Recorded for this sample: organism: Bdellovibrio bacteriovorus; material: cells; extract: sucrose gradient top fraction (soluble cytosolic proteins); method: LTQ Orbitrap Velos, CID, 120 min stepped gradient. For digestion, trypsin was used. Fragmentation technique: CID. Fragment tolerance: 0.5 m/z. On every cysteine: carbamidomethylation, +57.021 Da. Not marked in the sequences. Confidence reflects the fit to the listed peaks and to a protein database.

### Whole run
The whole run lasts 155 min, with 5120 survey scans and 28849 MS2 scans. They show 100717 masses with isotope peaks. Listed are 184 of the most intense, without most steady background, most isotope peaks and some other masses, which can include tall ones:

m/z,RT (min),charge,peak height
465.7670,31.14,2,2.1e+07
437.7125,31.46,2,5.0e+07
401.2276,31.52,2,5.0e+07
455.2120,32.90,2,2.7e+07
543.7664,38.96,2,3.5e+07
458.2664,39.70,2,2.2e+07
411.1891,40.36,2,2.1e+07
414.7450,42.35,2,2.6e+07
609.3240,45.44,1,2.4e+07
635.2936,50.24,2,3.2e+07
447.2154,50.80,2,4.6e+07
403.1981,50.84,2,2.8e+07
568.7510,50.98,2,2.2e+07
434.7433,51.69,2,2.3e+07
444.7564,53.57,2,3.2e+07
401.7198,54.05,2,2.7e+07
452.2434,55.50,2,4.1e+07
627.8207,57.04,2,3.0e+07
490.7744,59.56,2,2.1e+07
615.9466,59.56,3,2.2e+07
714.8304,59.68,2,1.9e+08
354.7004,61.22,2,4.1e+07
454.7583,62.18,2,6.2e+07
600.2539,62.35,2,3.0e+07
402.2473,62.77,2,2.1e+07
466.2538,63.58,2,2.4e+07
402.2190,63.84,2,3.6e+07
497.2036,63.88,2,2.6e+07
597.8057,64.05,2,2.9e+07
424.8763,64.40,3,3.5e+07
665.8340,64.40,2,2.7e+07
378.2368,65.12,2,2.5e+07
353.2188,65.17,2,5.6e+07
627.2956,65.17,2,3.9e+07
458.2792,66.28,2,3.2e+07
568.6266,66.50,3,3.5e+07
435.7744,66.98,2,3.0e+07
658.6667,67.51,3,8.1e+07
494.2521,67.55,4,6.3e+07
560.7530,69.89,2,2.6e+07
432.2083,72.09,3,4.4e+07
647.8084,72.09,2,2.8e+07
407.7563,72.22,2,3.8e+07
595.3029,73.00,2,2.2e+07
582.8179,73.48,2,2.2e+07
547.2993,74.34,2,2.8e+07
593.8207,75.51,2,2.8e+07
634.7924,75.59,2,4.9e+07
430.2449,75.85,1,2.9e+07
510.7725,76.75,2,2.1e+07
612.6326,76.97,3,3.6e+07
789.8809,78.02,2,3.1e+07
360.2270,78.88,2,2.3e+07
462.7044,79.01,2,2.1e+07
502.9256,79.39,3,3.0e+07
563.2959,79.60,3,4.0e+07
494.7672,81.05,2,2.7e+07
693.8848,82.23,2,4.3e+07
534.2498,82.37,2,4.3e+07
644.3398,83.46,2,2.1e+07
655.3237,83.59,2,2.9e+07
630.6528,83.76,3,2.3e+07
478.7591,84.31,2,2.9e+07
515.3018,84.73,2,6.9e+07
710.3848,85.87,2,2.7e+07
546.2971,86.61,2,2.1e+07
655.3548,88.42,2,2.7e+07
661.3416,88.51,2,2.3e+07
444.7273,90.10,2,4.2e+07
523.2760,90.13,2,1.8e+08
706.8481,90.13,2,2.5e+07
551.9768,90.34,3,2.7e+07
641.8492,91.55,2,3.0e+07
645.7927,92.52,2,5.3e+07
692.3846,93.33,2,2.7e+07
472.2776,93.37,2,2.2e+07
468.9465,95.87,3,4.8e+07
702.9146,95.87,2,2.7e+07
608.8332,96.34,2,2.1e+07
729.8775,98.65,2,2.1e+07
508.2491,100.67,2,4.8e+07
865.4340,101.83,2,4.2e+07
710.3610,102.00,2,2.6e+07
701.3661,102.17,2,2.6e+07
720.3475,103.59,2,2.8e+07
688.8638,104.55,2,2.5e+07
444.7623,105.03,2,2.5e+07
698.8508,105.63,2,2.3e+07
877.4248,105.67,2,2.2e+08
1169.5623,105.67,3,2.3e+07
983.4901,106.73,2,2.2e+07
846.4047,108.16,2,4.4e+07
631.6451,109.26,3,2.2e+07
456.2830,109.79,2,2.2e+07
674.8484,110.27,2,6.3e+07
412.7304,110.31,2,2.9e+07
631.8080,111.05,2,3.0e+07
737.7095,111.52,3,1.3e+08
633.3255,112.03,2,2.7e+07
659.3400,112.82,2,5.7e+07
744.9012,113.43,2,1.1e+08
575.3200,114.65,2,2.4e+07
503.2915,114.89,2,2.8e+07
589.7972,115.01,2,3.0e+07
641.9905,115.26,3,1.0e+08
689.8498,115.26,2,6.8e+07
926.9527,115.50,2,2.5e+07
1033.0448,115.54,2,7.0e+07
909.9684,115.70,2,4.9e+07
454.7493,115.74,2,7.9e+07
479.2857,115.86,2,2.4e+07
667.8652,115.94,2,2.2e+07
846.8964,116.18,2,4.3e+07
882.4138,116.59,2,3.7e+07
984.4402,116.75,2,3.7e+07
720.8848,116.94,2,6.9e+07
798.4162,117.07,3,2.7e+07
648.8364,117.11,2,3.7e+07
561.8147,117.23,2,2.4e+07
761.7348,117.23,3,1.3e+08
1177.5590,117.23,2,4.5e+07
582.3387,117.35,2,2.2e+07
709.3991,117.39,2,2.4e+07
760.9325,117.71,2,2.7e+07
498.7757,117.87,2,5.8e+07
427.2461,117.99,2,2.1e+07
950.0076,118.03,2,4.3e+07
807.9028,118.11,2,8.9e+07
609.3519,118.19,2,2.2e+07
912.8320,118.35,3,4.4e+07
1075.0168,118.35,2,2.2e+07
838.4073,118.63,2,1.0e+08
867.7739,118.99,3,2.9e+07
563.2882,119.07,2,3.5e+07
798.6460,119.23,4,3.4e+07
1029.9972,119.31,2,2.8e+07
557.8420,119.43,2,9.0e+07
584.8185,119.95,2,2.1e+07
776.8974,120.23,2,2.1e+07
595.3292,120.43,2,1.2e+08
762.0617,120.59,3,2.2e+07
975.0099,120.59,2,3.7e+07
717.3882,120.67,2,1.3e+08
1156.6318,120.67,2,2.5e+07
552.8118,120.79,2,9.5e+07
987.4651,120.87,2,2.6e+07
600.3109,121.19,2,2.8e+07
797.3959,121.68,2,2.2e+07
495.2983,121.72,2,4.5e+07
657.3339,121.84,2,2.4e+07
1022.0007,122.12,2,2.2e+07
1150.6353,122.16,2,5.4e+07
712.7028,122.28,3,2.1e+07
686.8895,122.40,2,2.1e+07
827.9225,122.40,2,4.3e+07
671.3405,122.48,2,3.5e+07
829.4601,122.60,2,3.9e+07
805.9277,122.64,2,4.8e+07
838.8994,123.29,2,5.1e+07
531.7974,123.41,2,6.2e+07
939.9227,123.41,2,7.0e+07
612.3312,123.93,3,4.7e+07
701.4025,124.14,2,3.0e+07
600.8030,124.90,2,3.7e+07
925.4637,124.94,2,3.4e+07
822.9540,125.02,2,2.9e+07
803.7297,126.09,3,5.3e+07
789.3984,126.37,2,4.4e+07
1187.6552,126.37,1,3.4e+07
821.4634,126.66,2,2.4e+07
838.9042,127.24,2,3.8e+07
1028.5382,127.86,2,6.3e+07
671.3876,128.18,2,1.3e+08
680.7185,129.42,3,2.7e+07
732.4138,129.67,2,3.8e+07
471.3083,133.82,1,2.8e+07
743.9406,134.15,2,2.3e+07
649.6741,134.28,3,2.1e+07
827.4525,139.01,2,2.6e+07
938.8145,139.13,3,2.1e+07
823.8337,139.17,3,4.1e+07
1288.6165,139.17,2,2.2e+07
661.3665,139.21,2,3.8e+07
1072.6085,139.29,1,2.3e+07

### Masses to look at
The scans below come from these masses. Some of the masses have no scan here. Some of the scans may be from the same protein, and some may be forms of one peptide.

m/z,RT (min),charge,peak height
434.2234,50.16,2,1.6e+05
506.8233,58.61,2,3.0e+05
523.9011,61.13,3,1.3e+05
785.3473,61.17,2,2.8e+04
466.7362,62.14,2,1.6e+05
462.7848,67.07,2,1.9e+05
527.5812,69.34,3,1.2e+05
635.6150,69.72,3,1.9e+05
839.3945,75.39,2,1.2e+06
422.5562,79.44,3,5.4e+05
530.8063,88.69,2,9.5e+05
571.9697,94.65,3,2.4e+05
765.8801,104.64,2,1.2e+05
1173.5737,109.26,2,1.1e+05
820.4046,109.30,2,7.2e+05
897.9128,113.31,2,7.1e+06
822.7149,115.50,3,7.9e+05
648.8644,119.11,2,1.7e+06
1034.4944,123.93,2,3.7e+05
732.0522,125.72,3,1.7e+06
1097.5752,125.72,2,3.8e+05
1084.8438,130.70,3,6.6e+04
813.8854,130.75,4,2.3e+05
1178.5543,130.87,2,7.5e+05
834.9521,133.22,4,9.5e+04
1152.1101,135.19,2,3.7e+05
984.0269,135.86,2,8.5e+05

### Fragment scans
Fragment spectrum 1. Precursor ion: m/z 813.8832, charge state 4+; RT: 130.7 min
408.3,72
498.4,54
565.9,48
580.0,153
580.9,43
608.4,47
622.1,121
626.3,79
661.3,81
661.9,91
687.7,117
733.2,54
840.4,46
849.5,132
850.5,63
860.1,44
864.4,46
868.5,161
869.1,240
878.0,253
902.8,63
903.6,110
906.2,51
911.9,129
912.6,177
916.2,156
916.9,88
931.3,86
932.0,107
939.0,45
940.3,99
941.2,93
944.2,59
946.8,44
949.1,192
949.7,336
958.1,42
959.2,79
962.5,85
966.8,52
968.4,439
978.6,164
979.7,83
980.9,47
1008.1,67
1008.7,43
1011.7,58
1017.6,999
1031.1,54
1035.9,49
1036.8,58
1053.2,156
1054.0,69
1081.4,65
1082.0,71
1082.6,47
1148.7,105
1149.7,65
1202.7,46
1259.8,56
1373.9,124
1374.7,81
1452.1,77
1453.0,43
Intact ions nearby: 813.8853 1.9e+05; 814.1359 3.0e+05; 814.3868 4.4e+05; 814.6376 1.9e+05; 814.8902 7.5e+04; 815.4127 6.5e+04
Likeliest peptide: HDVHMIDFYYWDISGPGAGLENIDVGFGK
ID confidence: confident
Protein: Maltoporin (lamB, P02943, Escherichia coli)
Marked peaks: 408.3 y4+, 498.4 b8++, 580.0 b9++, 661.3 b10++, 687.7 y14++, 849.5 y8+, 850.5 y8+ isotope, 868.5 b13++, 878.0 b23+++, 911.9 b14++, 916.2 b24+++, 940.3 b15++, 966.8 y19++, 968.4 b26+++, 978.6 y9+, 979.7 y9+ isotope, 1017.6 b17++, 1053.2 b18++, 1148.7 y11+, 1149.7 y11+ isotope

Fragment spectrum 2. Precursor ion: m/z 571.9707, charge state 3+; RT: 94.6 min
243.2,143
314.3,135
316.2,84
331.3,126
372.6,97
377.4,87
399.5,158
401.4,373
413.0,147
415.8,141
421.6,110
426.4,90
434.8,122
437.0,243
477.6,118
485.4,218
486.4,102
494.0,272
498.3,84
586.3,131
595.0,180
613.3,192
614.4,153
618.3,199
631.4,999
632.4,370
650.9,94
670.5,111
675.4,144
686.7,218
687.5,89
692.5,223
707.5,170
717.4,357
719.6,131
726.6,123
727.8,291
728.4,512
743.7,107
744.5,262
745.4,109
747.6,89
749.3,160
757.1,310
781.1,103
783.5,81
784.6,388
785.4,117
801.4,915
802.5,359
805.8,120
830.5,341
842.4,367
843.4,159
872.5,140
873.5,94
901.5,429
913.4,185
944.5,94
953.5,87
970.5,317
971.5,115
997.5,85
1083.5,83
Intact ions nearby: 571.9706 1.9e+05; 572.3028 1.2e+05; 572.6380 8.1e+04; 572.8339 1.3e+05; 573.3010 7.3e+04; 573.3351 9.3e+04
Likeliest peptide: DLRLDDNAGLYHALK
ID confidence: confident
Protein: Deoxyribodipyrimidine photolyase-class I (phr, Q6ML17)
Marked peaks: 243.2 y2-NH3+, 314.3 y3-NH3+, 316.2 y5++, 331.3 y3+, 401.4 y7++, 421.6 b7++, 437.0 y8++, 494.0 y9++, 498.3 b4+, 613.3 b5+, 631.4 y5+, 632.4 y5+ isotope, 692.5 b12++, 743.7 y13++, 744.5 y6+, 745.4 y6+ isotope, 784.6 b14++, 801.4 y7+, 802.5 y7+ isotope, 842.4 b7+, 843.4 b7+ isotope, 872.5 y8+, 873.5 y8+ isotope, 913.4 b8+, 970.5 b9+, 971.5 b9+ isotope, 1083.5 b10+

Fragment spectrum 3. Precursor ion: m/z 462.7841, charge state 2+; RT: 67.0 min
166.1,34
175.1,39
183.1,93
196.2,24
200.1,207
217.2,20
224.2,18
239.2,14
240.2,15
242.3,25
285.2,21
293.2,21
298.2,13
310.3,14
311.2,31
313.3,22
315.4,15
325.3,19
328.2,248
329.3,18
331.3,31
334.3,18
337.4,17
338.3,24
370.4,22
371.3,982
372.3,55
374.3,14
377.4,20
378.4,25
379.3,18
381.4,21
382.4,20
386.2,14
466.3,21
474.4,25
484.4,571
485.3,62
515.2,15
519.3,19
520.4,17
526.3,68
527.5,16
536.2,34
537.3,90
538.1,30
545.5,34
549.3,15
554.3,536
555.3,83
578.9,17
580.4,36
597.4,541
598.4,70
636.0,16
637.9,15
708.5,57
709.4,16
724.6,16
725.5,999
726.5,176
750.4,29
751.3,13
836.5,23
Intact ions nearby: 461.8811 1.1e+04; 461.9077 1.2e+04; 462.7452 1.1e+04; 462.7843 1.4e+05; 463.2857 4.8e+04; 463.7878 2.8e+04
Likeliest peptide: AQQLLPVR
ID confidence: confident
Protein: PilC bacterial type II secretion system protein (pilC, Q6MMW2)
Marked peaks: 175.1 y1+, 183.1 b2-NH3+, 200.1 b2+, 311.2 b3-NH3+, 328.2 b3+, 371.3 y3+, 372.3 y3+ isotope, 484.4 y4+, 485.3 y4+ isotope, 526.3 a5+, 537.3 b5-NH3+, 538.1 b5-NH3+ isotope, 554.3 b5+, 555.3 b5+ isotope, 580.4 y5-NH3+, 597.4 y5+, 598.4 y5+ isotope, 708.5 y6-NH3+, 709.4 y6-NH3+ isotope, 725.5 y6+, 726.5 y6+ isotope, 750.4 b7+, 751.3 b7+ isotope, 836.5 y7-NH3+

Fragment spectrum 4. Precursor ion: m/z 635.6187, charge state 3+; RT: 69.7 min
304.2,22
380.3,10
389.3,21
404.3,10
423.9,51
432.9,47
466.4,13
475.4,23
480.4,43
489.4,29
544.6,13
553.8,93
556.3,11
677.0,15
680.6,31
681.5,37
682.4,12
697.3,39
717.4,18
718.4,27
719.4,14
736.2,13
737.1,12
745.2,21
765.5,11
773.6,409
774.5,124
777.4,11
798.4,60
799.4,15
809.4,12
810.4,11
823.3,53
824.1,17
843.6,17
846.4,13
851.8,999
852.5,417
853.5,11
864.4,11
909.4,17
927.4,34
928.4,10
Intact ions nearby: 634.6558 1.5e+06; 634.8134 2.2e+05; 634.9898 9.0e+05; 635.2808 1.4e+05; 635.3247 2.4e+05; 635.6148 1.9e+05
Likeliest peptide: unknown

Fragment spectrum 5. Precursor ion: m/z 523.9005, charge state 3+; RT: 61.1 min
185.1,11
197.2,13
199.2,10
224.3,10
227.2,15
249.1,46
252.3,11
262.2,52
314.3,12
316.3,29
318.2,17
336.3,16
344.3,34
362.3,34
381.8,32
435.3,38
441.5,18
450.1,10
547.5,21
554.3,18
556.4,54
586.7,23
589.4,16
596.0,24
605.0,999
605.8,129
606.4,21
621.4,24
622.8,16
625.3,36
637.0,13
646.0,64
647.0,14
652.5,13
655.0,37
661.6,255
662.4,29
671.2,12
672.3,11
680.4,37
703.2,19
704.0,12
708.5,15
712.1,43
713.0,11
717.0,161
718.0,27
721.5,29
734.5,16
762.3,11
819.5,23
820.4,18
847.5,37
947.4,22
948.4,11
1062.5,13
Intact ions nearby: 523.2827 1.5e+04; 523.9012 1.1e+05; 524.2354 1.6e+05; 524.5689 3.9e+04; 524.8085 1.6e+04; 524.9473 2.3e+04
Likeliest peptide: M(+15.99)TLPEGYHAYEDK
ID confidence: confident
Protein: Thiol:disulfide interchange protein (dsbD, Q6MIB0)
Marked peaks: 249.1 b2+, 262.2 y2+, 344.3 b3-H2O+, 362.3 b3+, 381.8 y6++, 556.4 y9++, 596.0 y10-H2O++, 605.0 y10++, 625.3 y5+, 646.0 b11-H2O++, 655.0 b11++, 661.6 y11++, 712.1 y12++

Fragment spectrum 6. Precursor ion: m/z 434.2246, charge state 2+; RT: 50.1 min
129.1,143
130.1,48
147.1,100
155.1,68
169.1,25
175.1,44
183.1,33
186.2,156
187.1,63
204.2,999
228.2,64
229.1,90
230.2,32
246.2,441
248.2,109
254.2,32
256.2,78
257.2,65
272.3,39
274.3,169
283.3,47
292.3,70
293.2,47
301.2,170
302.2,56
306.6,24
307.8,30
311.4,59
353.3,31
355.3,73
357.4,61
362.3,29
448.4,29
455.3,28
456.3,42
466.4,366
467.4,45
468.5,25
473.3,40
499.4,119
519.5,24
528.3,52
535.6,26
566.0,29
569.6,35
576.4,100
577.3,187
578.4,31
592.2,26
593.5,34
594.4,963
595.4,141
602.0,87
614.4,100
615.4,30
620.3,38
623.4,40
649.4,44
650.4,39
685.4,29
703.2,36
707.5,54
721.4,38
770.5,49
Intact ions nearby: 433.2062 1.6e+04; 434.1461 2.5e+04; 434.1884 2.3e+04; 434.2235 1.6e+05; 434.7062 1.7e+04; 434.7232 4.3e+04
Likeliest peptide: CLQAFTK
ID confidence: confident
Protein: Deoxyribodipyrimidine photolyase-class I (phr, Q6ML17)
Marked peaks: 129.1 y1-H2O+, 147.1 y1+, 246.2 a2+, 248.2 y2+, 256.2 b2-H2O+, 274.3 b2+, 455.3 b4-H2O+, 456.3 b4-NH3+, 466.4 y4+, 467.4 y4+ isotope, 473.3 b4+, 576.4 y5-H2O+, 577.3 y5-NH3+, 578.4 y5-NH3+ isotope, 594.4 y5+, 595.4 y5+ isotope, 620.3 b5+, 707.5 y6+, 721.4 b6+

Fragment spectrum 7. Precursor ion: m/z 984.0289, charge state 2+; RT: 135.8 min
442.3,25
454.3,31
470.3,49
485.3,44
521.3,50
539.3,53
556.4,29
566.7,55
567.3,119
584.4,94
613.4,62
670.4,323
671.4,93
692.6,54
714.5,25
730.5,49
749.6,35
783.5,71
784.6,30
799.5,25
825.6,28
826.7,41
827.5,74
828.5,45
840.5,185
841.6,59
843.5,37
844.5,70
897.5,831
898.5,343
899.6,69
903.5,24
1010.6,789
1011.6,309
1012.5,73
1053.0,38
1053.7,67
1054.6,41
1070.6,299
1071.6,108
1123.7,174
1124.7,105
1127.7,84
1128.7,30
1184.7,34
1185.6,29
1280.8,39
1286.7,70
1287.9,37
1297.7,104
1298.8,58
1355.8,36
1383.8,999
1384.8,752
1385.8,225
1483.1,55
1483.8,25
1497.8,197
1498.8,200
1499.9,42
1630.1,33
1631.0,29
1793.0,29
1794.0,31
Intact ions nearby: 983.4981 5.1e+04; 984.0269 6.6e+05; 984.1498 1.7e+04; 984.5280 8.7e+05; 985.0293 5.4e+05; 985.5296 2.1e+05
Likeliest peptide: GLADLNPYILGGLGQFYR
ID confidence: confident
Protein: Outer membrane protein beta-barrel domain-containing protein (Bd1946, Q6MLR1)
Marked peaks: 442.3 a5+, 470.3 b5+, 485.3 y3+, 556.4 a6+, 567.3 b6-NH3+, 584.4 b6+, 613.4 y4+, 670.4 y5+, 671.4 y5+ isotope, 692.6 y12++, 749.6 y13++, 783.5 y6+, 784.6 y6+ isotope, 827.5 b8-NH3+, 828.5 b8-NH3+ isotope, 840.5 y7+, 841.6 y7+ isotope, 844.5 b8+, 897.5 y8+, 898.5 y8+ isotope, 1010.6 y9+, 1011.6 y9+ isotope, 1053.7 b10-NH3+, 1054.6 b10-NH3+ isotope, 1070.6 b10+, 1071.6 b10+ isotope, 1123.7 y10+, 1124.7 y10+ isotope, 1127.7 b11+, 1128.7 b11+ isotope, 1184.7 b12+, 1185.6 b12+ isotope, 1280.8 b13-NH3+, 1286.7 y11+, 1287.9 y11+ isotope, 1297.7 b13+, 1298.8 b13+ isotope, 1383.8 y12+, 1384.8 y12+ isotope, 1497.8 y13+, 1498.8 y13+ isotope, 1793.0 b17+, 1794.0 b17+ isotope

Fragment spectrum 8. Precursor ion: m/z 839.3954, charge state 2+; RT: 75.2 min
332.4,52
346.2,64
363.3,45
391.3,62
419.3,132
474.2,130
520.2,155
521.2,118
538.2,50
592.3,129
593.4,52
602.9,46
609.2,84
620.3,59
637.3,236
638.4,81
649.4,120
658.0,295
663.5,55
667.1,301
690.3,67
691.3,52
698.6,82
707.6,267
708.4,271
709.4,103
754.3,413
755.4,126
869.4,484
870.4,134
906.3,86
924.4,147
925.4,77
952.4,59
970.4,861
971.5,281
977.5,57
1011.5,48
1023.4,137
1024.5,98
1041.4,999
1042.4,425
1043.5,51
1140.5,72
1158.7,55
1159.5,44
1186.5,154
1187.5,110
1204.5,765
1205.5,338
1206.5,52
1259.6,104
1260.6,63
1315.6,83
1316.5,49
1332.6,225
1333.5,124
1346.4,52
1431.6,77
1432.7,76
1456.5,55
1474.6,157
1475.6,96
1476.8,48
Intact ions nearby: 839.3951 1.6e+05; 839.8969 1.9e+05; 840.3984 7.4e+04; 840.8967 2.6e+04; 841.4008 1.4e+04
Likeliest peptide: FVVQYATDSM(+15.99)TSQGK
ID confidence: confident
Protein: Maltoporin (lamB, P02943, Escherichia coli)
Marked peaks: 346.2 b3+, 419.3 y4+, 474.2 b4+, 520.2 y5+, 602.9 y11++, 609.2 a5+, 620.3 b5-NH3+, 637.3 b5+, 638.4 b5+ isotope, 658.0 y12-H2O++, 667.1 y12++ or y6+, 690.3 b6-H2O+, 708.4 b6+, 709.4 b6+ isotope, 754.3 y7+, 755.4 y7+ isotope, 869.4 y8+, 870.4 y8+ isotope, 906.3 b8-H2O+, 924.4 b8+, 925.4 b8+ isotope, 952.4 y9-H2O+, 970.4 y9+, 971.5 y9+ isotope, 1011.5 b9+, 1023.4 y10-H2O+, 1024.5 y10-H2O+ isotope, 1041.4 y10+, 1042.4 y10+ isotope, 1140.5 b10-H2O+, 1158.7 b10+, 1159.5 b10+ isotope, 1186.5 y11-H2O+, 1204.5 y11+, 1205.5 y11+ isotope, 1259.6 b11+, 1260.6 b11+ isotope, 1315.6 y12-NH3+, 1316.5 y12-NH3+ isotope, 1332.6 y12+, 1333.5 y12+ isotope, 1346.4 b12+, 1431.6 y13+, 1432.7 y13+ isotope, 1456.5 b13-H2O+, 1474.6 b13+, 1475.6 b13+ isotope

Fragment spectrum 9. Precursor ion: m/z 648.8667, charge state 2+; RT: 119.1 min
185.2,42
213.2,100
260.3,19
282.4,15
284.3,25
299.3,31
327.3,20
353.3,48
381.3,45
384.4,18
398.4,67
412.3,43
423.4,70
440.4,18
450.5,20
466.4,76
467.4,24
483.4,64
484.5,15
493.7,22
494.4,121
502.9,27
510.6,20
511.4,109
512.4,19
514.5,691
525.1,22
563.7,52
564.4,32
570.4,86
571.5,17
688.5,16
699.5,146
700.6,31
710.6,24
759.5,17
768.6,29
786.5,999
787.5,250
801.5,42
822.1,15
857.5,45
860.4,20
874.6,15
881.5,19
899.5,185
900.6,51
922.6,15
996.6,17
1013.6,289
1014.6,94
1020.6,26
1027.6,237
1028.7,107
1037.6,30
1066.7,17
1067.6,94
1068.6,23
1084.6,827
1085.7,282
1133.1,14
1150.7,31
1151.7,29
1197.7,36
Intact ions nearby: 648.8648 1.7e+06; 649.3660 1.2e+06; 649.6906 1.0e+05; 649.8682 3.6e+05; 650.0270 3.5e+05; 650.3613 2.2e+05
Likeliest peptide: VLANLSEFYLK
ID confidence: confident
Protein: Deoxyribodipyrimidine photolyase-class I (phr, Q6ML17)
Marked peaks: 185.2 a2+, 213.2 b2+, 260.3 y2+, 284.3 b3+, 381.3 b4-NH3+, 398.4 b4+, 423.4 y3+, 483.4 a5+, 494.4 b5-NH3+, 511.4 b5+, 512.4 b5+ isotope, 570.4 y4+, 571.5 y4+ isotope, 699.5 y5+, 700.6 y5+ isotope, 710.6 b7-NH3+, 768.6 y6-H2O+, 786.5 y6+, 787.5 y6+ isotope, 857.5 b8-NH3+, 881.5 y7-H2O+, 899.5 y7+, 900.6 y7+ isotope, 1013.6 y8+, 1014.6 y8+ isotope, 1020.6 b9-NH3+, 1037.6 b9+, 1066.7 y9-H2O+, 1067.6 y9-NH3+, 1068.6 y9-NH3+ isotope, 1084.6 y9+, 1085.7 y9+ isotope, 1150.7 b10+, 1197.7 y10+

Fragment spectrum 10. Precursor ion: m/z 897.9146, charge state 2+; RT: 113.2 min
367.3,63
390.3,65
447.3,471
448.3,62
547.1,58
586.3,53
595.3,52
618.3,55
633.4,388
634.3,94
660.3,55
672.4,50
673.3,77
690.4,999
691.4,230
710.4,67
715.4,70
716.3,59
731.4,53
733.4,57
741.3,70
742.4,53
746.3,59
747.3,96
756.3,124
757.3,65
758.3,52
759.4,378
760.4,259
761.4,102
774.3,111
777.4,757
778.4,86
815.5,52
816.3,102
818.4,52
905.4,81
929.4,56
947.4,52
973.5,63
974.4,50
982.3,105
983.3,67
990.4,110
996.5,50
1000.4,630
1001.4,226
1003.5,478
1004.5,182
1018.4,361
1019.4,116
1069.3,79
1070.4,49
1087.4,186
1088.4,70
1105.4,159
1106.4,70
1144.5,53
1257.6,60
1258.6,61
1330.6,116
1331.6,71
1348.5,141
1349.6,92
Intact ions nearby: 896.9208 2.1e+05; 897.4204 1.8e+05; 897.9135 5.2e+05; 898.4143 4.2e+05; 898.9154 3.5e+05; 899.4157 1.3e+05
Likeliest peptide: unidentified

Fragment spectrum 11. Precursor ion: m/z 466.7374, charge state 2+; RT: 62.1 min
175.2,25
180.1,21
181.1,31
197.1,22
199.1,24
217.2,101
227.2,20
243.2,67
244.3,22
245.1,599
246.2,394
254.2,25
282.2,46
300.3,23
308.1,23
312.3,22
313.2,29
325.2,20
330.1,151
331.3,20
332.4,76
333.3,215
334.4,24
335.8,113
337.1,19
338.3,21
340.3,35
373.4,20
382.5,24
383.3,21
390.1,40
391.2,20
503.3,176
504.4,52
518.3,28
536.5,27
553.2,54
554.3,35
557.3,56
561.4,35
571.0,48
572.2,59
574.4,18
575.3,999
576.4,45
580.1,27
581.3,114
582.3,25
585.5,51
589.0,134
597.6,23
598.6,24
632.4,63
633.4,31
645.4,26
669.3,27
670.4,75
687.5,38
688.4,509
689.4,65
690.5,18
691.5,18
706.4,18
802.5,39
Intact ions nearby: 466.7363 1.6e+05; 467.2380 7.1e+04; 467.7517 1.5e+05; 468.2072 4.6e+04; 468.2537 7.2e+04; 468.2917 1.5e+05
Likeliest peptide: DEILTDAR
ID confidence: confident
Protein: Deoxyribodipyrimidine photolyase-class I (phr, Q6ML17)
Marked peaks: 175.2 y1+, 217.2 a2+, 227.2 b2-H2O+, 245.1 b2+, 246.2 y2+, 330.1 a3+, 335.8 y6-H2O++, 340.3 b3-H2O+, 557.3 y5-H2O+, 575.3 y5+, 576.4 y5+ isotope, 669.3 b6-H2O+, 670.4 y6-H2O+, 688.4 y6+, 689.4 y6+ isotope

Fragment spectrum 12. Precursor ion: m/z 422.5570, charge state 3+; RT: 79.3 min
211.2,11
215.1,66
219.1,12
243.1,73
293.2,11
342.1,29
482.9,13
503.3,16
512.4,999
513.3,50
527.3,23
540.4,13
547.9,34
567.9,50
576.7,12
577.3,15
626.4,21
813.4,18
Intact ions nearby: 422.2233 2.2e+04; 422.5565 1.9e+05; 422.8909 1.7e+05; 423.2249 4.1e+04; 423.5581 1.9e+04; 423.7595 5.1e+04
Likeliest peptide: IEPIVEWHDK
ID confidence: probable
Protein: Thiol:disulfide interchange protein (dsbD, Q6MIB0)
Marked peaks: 215.1 a2+, 243.1 b2+, 342.1 y8+++, 512.4 y8++, 567.9 y9-H2O++, 813.4 y6+

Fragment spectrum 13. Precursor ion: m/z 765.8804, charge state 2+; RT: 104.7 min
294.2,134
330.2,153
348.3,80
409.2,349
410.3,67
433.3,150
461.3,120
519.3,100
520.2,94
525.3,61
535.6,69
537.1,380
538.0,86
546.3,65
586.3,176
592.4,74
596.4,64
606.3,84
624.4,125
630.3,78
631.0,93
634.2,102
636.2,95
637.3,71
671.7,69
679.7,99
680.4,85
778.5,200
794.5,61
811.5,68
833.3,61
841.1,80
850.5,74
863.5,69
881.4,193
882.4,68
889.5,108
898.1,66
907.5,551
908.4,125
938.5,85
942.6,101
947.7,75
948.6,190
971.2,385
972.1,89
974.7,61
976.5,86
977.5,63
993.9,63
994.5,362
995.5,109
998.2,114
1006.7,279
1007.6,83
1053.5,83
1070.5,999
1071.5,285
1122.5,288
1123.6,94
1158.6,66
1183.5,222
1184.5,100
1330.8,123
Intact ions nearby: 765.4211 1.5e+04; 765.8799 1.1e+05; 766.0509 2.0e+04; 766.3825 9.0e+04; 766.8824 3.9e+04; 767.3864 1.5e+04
Likeliest peptide: VTFIYEQIQDM(+15.99)K
ID confidence: confident
Protein: Deoxyribodipyrimidine photolyase-class I (phr, Q6ML17)
Marked peaks: 294.2 y2+, 330.2 b3-H2O+, 348.3 b3+, 409.2 y3+, 410.3 y3+ isotope, 433.3 a4+, 461.3 b4+, 519.3 y4-H2O+, 537.1 y4+, 538.0 y4+ isotope, 592.4 y9++, 596.4 a5+, 606.3 b5-H2O+, 624.4 b5+, 778.5 y6+, 863.5 b7-H2O+, 881.4 b7+, 882.4 b7+ isotope, 907.5 y7+, 908.4 y7+ isotope, 976.5 b8-H2O+, 994.5 b8+, 995.5 b8+ isotope, 1053.5 y8-NH3+, 1070.5 y8+, 1071.5 y8+ isotope, 1122.5 b9+, 1123.6 b9+ isotope, 1183.5 y9+, 1184.5 y9+ isotope, 1330.8 y10+

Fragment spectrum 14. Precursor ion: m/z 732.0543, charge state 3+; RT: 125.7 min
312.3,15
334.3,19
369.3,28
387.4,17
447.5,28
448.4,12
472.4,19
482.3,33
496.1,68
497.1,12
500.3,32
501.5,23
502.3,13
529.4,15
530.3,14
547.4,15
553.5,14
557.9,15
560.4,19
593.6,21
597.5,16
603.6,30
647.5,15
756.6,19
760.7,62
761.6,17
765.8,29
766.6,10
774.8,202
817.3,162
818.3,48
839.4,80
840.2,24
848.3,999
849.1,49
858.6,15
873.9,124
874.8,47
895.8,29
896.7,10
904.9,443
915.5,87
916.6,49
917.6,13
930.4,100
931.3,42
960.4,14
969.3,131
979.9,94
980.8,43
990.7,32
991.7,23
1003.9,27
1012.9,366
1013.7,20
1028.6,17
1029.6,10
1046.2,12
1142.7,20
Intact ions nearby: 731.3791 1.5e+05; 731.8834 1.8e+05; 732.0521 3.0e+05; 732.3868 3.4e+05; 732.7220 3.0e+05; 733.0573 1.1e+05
Likeliest peptide: GLSEIFNTFALTERPELEK
ID confidence: confident
Protein: TolQ protein (tolQ, Q6MQI9)
Marked peaks: 369.3 b4-H2O+, 482.3 b5-H2O+, 593.6 y10++, 603.6 y15+++, 774.8 y13++, 848.3 y14++, 904.9 y15++, 969.3 y16++, 1012.9 y17++

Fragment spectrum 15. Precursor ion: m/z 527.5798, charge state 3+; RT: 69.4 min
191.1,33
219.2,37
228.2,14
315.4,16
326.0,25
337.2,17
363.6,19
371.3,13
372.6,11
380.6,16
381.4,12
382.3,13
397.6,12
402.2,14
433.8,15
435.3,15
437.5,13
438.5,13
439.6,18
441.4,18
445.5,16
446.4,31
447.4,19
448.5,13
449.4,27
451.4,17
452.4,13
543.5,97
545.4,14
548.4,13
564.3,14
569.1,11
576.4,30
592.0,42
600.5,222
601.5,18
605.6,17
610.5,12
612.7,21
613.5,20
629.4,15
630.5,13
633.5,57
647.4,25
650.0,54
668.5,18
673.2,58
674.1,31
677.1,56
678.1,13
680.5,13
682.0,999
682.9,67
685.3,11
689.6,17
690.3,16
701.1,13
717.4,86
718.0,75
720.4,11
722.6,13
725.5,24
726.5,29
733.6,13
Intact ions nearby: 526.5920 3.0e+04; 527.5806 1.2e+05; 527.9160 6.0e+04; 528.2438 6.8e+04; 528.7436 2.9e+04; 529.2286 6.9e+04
Likeliest peptide: FAYNINNN(+0.98)GHM(+15.99)LR
ID confidence: probable
Not ruled out: FAYNINN(+0.98)NGHM(+15.99)LR [unlikely]
The peaks do not settle the modification site.
Protein: Maltoporin (lamB, P02943, Escherichia coli)
Marked peaks (first sequence): 191.1 a2+, 219.2 b2+, 543.5 y9++, 600.5 y10++, 647.4 b11++, 682.0 y11++, 717.4 y12++

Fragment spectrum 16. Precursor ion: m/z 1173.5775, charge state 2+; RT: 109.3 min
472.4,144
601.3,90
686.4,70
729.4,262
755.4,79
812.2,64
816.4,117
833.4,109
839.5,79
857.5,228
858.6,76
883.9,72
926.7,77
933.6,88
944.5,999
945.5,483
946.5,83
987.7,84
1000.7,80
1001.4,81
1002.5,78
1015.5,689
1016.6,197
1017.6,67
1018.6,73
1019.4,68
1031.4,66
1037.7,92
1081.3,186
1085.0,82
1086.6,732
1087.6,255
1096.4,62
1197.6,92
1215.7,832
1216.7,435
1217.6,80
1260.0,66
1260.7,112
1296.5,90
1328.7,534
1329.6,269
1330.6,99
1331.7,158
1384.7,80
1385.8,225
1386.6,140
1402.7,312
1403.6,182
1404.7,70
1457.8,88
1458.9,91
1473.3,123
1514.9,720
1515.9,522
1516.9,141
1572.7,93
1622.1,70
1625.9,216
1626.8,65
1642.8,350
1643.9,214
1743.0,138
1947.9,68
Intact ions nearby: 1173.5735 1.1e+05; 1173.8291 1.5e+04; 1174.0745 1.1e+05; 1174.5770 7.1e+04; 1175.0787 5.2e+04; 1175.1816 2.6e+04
Likeliest peptide: NASGQM(+15.99)VQGEIEAASQQEAIIR
ID confidence: confident
Protein: PilC bacterial type II secretion system protein (pilC, Q6MMW2)
Marked peaks: 472.4 y4+, 601.3 y5+, 686.4 b7-H2O+, 729.4 y6+, 839.5 y7-H2O+, 857.5 y7+, 858.6 y7+ isotope, 944.5 y8+, 945.5 y8+ isotope, 1001.4 b10-NH3+, 1015.5 y9+, 1016.6 y9+ isotope, 1018.6 b10+, 1037.7 y19++, 1081.3 y20++, 1086.6 y10+, 1087.6 y10+ isotope, 1197.6 y11-H2O+, 1215.7 y11+, 1216.7 y11+ isotope, 1260.7 b12+, 1328.7 y12+, 1329.6 y12+ isotope, 1331.7 b13+, 1384.7 b14-H2O+, 1402.7 b14+, 1403.6 b14+ isotope, 1457.8 y13+, 1458.9 y13+ isotope, 1514.9 y14+, 1515.9 y14+ isotope, 1625.9 y15-NH3+, 1626.8 y15-NH3+ isotope, 1642.8 y15+, 1643.9 y15+ isotope

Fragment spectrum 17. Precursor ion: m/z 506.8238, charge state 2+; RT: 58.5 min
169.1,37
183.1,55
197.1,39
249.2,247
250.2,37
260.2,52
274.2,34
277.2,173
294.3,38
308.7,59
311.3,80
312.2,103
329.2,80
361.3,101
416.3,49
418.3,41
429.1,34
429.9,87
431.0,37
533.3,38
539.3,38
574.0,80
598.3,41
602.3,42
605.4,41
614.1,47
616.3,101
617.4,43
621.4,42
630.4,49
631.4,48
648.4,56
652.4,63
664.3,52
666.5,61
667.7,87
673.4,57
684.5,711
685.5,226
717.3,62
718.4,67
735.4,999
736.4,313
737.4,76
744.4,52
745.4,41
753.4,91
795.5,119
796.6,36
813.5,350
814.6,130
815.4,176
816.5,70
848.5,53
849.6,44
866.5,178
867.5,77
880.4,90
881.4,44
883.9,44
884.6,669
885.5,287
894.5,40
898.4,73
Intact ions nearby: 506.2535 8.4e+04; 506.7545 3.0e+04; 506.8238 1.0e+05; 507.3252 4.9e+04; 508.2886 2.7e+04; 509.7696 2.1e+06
Likeliest peptide: KAEPLLTLK
ID confidence: confident
Protein: Deoxyribodipyrimidine photolyase-class I (phr, Q6ML17)
Marked peaks: 183.1 b2-NH3+, 260.2 y2+, 294.3 y5++, 311.3 b3-H2O+, 312.2 b3-NH3+, 329.2 b3+, 361.3 y3+, 539.3 b5+, 652.4 b6+, 666.5 y6-H2O+, 684.5 y6+, 685.5 y6+ isotope, 735.4 b7-H2O+, 736.4 b7-H2O+ isotope, 753.4 b7+, 795.5 y7-H2O+, 813.5 y7+, 814.6 y7+ isotope, 848.5 b8-H2O+, 866.5 b8+, 884.6 y8+, 885.5 y8+ isotope

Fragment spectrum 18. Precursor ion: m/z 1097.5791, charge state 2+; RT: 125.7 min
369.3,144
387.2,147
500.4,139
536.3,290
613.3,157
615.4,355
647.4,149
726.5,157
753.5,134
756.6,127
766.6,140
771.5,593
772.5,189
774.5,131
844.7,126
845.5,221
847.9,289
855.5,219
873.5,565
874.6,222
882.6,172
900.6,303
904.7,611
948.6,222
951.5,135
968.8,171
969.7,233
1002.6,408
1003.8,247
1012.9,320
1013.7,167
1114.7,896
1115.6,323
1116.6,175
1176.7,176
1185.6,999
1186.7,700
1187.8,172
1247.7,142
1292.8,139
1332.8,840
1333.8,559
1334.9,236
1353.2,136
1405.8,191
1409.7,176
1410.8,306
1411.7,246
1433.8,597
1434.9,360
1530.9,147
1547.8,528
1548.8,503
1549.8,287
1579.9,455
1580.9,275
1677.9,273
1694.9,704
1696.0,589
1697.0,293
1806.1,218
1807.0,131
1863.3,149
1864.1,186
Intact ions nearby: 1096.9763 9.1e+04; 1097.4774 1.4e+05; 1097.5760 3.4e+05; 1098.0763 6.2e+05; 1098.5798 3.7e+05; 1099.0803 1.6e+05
The same neutral mass as scan 14, in a different charge state and at about the same time. Recurring here: scan 14's y13++, y14++, y15++ and y17++.
Likeliest peptide: GLSEIFNTFALTERPELEK
ID confidence: confident
Protein: TolQ protein (tolQ, Q6MQI9)
Marked peaks: 369.3 b4-H2O+, 387.2 b4+, 500.4 b5+, 615.4 y5+, 647.4 b6+, 753.5 y6-H2O+, 771.5 y6+, 772.5 y6+ isotope, 774.5 y13++, 845.5 b8-NH3+, 847.9 y14++, 882.6 y7-H2O+, 900.6 y7+, 904.7 y15++, 1012.9 y17++, 1114.7 y9+, 1115.6 y9+ isotope, 1176.7 b11-NH3+, 1185.6 y10+, 1186.7 y10+ isotope, 1332.8 y11+, 1333.8 y11+ isotope, 1405.8 b13-H2O+, 1433.8 y12+, 1434.9 y12+ isotope, 1547.8 y13+, 1548.8 y13+ isotope, 1579.9 b14+, 1580.9 b14+ isotope, 1677.9 y14-NH3+, 1694.9 y14+, 1696.0 y14+ isotope

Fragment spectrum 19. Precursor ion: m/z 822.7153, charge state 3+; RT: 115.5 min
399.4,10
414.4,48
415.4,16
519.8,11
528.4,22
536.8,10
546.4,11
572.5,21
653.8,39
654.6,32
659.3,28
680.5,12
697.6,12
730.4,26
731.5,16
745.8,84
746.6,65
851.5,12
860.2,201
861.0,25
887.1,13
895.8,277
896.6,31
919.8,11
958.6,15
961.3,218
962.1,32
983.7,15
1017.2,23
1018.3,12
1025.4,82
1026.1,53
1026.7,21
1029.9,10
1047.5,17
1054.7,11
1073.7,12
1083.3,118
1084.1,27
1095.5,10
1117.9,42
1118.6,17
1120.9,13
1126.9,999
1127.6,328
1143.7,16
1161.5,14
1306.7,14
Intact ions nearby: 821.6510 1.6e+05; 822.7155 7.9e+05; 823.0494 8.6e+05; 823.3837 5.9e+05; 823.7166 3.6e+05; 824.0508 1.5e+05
Likeliest peptide: TLSDEMAVEAIYANHDYEPAAR
ID confidence: confident
Protein: Deoxyribodipyrimidine photolyase-class I (phr, Q6ML17)
Marked peaks: 414.4 y4+, 415.4 y4+ isotope, 659.3 b6-H2O+, 730.4 b7-H2O+, 731.5 b7-H2O+ isotope, 745.8 y13++ or b14-H2O++, 860.2 y15++, 895.8 y16++, 961.3 y17++, 1025.4 y18++, 1083.3 y19++, 1126.9 y20++

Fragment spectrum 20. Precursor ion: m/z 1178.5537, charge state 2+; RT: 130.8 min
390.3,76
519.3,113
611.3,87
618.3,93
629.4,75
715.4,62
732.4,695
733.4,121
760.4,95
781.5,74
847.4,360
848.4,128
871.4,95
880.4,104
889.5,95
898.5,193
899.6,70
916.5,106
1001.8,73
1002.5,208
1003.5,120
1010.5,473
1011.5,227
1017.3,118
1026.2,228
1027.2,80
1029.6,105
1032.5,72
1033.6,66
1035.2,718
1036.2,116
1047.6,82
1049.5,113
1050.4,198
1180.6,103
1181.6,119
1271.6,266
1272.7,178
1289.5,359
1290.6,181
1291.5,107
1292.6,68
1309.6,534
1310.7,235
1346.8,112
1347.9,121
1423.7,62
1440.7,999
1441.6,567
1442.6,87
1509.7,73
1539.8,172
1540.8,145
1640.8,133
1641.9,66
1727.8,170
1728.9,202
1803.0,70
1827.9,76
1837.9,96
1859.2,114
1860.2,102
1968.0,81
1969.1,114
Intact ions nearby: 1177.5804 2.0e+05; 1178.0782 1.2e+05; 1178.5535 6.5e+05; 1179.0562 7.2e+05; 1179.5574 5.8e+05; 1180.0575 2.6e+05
Likeliest peptide: WTPIMSTVMEIGYDNVESQR
ID confidence: confident
Protein: Maltoporin (lamB, P02943, Escherichia coli)
Marked peaks: 390.3 y3+, 519.3 y4+, 611.3 b5-H2O+, 618.3 y5+, 629.4 b5+, 715.4 y6-NH3+, 732.4 y6+, 733.4 y6+ isotope, 847.4 y7+, 848.4 y7+ isotope, 898.5 b8-H2O+, 899.6 b8-H2O+ isotope, 916.5 b8+, 1010.5 y8+, 1011.5 y8+ isotope, 1026.2 y18-H2O++, 1029.6 b9-H2O+, 1035.2 y18++, 1047.6 b9+, 1049.5 y9-H2O+, 1050.4 y9-NH3+, 1180.6 y10+, 1271.6 b11-H2O+, 1272.7 b11-H2O+ isotope, 1289.5 b11+, 1290.6 b11+ isotope, 1309.6 y11+, 1310.7 y11+ isotope, 1346.8 b12+, 1423.7 y12-NH3+, 1440.7 y12+, 1441.6 y12+ isotope, 1509.7 b13+, 1539.8 y13+, 1540.8 y13+ isotope, 1640.8 y14+, 1641.9 y14+ isotope, 1727.8 y15+, 1728.9 y15+ isotope, 1837.9 b16+

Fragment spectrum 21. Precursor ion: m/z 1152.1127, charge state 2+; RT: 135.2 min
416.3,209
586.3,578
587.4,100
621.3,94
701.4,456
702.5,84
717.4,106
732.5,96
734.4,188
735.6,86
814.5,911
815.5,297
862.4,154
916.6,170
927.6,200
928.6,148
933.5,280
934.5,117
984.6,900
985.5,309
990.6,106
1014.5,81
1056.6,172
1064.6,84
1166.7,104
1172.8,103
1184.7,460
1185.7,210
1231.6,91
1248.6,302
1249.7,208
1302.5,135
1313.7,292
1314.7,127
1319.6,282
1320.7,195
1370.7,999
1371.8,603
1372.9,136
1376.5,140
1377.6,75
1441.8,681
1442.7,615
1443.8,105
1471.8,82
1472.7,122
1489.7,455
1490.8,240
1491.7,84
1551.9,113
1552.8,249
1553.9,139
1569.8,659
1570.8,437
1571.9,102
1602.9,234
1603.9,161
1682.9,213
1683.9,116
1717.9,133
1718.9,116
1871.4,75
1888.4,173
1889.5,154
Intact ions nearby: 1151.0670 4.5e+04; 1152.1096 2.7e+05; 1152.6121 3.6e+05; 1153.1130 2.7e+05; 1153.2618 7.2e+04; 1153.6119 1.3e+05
Likeliest peptide: LYVNMIQAGEEAGILDGILQR
ID confidence: confident
Protein: PilC bacterial type II secretion system protein (pilC, Q6MMW2)
Marked peaks: 416.3 y3+, 586.3 y5+, 587.4 y5+ isotope, 621.3 b5+, 701.4 y6+, 702.5 y6+ isotope, 717.4 b6-NH3+, 734.4 b6+, 814.5 y7+, 815.5 y7+ isotope, 862.4 b7+, 916.6 b8-NH3+, 927.6 y8+, 928.6 y8+ isotope, 933.5 b8+, 934.5 b8+ isotope, 984.6 y9+, 985.5 y9+ isotope, 990.6 b9+, 1014.5 y19++, 1166.7 y11-H2O+, 1184.7 y11+, 1185.7 y11+ isotope, 1231.6 b11-NH3+, 1248.6 b11+, 1249.7 b11+ isotope, 1302.5 b12-NH3+, 1313.7 y12+, 1314.7 y12+ isotope, 1319.6 b12+, 1320.7 b12+ isotope, 1370.7 y13+, 1371.8 y13+ isotope, 1376.5 b13+, 1377.6 b13+ isotope, 1441.8 y14+, 1442.7 y14+ isotope, 1471.8 b14-H2O+, 1472.7 b14-NH3+, 1489.7 b14+, 1490.8 b14+ isotope, 1551.9 y15-H2O+, 1552.8 y15-NH3+, 1553.9 y15-NH3+ isotope, 1569.8 y15+, 1570.8 y15+ isotope, 1602.9 b15+, 1603.9 b15+ isotope, 1682.9 y16+, 1683.9 y16+ isotope, 1717.9 b16+, 1718.9 b16+ isotope

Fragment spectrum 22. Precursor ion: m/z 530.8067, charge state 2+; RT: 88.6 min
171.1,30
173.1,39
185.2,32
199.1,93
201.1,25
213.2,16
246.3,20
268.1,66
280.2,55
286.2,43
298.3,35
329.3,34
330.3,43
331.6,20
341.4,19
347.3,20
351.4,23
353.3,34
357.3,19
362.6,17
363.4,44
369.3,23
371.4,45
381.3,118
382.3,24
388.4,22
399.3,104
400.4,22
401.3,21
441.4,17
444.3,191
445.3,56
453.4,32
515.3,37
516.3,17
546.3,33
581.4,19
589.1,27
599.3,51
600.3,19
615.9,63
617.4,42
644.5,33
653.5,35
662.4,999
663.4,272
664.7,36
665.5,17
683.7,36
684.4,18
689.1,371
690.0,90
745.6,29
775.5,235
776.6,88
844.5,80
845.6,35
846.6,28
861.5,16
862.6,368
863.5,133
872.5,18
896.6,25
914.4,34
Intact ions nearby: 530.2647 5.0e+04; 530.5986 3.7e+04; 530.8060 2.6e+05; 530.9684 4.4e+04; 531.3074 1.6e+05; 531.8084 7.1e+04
Likeliest peptide: TPSLFAPTVK
ID confidence: confident
Protein: PilC bacterial type II secretion system protein (pilC, Q6MMW2)
Marked peaks: 171.1 a2+, 199.1 b2+, 268.1 b3-H2O+, 286.2 b3+, 329.3 y3-H2O+, 330.3 y3-NH3+, 381.3 b4-H2O+, 382.3 b4-H2O+ isotope, 388.4 y7++, 399.3 b4+, 400.4 b4+ isotope, 444.3 y4+, 445.3 y4+ isotope, 515.3 y5+, 516.3 y5+ isotope, 546.3 b5+, 599.3 b6-H2O+, 600.3 b6-H2O+ isotope, 617.4 b6+, 662.4 y6+, 663.4 y6+ isotope, 775.5 y7+, 776.6 y7+ isotope, 844.5 y8-H2O+, 862.6 y8+, 863.5 y8+ isotope, 896.6 b9-H2O+

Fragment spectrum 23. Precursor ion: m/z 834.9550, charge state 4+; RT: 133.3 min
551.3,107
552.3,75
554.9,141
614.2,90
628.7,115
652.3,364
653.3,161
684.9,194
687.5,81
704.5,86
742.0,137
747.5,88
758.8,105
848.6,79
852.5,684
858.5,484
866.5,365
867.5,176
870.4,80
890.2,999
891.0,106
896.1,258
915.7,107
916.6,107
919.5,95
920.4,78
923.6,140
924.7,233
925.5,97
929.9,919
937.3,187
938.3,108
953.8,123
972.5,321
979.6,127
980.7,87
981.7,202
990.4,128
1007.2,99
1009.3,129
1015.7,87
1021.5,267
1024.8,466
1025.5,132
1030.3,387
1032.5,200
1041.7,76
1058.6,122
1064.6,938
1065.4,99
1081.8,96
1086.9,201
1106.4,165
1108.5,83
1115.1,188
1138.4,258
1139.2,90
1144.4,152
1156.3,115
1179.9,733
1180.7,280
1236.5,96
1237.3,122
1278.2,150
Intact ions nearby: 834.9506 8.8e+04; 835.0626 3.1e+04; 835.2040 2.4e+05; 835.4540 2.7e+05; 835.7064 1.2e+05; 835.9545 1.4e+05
Likeliest peptide: YHIQGLPTVVFINPHGVWIDALTLTQFEK
ID confidence: confident
Protein: Thiol:disulfide interchange protein (dsbD, Q6MIB0)
Marked peaks: 551.3 y4+, 554.9 b10++, 652.3 y5+, 653.3 y5+ isotope, 684.9 b12++, 742.0 b13++, 848.6 y7-H2O+, 858.5 b23+++, 866.5 y7+, 867.5 y7+ isotope, 929.9 b25+++, 937.3 b17++, 972.5 b26+++, 979.6 y8+, 980.7 y8+ isotope, 1030.3 b18++, 1032.5 y9-H2O+ or y18-H2O++, 1041.7 y18++, 1064.6 b28+++, 1086.9 b19++, 1108.5 b10+, 1115.1 y19++, 1144.4 b20++, 1179.9 b21++, 1236.5 b22++

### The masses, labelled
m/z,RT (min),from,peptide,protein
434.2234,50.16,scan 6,CLQAFTK,phr
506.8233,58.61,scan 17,KAEPLLTLK,phr
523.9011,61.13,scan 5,M(+15.99)TLPEGYHAYEDK,dsbD
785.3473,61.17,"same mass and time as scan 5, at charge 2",M(+15.99)TLPEGYHAYEDK,dsbD
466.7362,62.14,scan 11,DEILTDAR,phr
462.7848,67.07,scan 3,AQQLLPVR,pilC
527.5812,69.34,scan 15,FAYNINNN(+0.98)GHM(+15.99)LR (site uncertain),lamB
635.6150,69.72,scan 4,unassigned,-
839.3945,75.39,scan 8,FVVQYATDSM(+15.99)TSQGK,lamB
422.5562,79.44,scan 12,IEPIVEWHDK,dsbD
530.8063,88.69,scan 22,TPSLFAPTVK,pilC
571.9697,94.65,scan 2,DLRLDDNAGLYHALK,phr
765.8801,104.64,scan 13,VTFIYEQIQDM(+15.99)K,phr
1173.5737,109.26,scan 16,NASGQM(+15.99)VQGEIEAASQQEAIIR,pilC
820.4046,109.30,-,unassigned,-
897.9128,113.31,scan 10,unassigned,-
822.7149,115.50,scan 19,TLSDEMAVEAIYANHDYEPAAR,phr
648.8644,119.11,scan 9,VLANLSEFYLK,phr
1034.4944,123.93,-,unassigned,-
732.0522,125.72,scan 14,GLSEIFNTFALTERPELEK,tolQ
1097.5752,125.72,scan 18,GLSEIFNTFALTERPELEK,tolQ
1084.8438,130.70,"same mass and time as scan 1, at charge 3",HDVHMIDFYYWDISGPGAGLENIDVGFGK,lamB
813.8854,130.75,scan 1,HDVHMIDFYYWDISGPGAGLENIDVGFGK,lamB
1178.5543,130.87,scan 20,WTPIMSTVMEIGYDNVESQR,lamB
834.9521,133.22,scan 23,YHIQGLPTVVFINPHGVWIDALTLTQFEK,dsbD
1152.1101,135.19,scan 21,LYVNMIQAGEEAGILDGILQR,pilC
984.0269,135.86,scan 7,GLADLNPYILGGLGQFYR,Outer membrane protein beta-barrel domain-containing protein (Q6MLR1)

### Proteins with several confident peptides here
- Scans 1, 8, 15 and 20: 4 peptides of Maltoporin (lamB, P02943, Escherichia coli). These scans cover residues 135-163, 255-269, 284-296 and 341-360 of its 446 residues.
- Scans 2, 6, 9, 11, 13, 17 and 19: 7 peptides of Deoxyribodipyrimidine photolyase-class I (phr, Q6ML17). These scans cover residues 12-26, 53-64, 87-108, 137-144, 157-167, 183-191 and 425-431 of its 435 residues.
- Scans 3, 16, 21 and 22: 4 peptides of PilC bacterial type II secretion system protein (pilC, Q6MMW2). These scans cover residues 10-31, 34-41, 55-64 and 132-152 of its 405 residues.
- Scans 5, 12 and 23: 3 peptides of Thiol:disulfide interchange protein (dsbD, Q6MIB0). These scans cover residues 108-120, 138-147 and 612-640 of its 653 residues.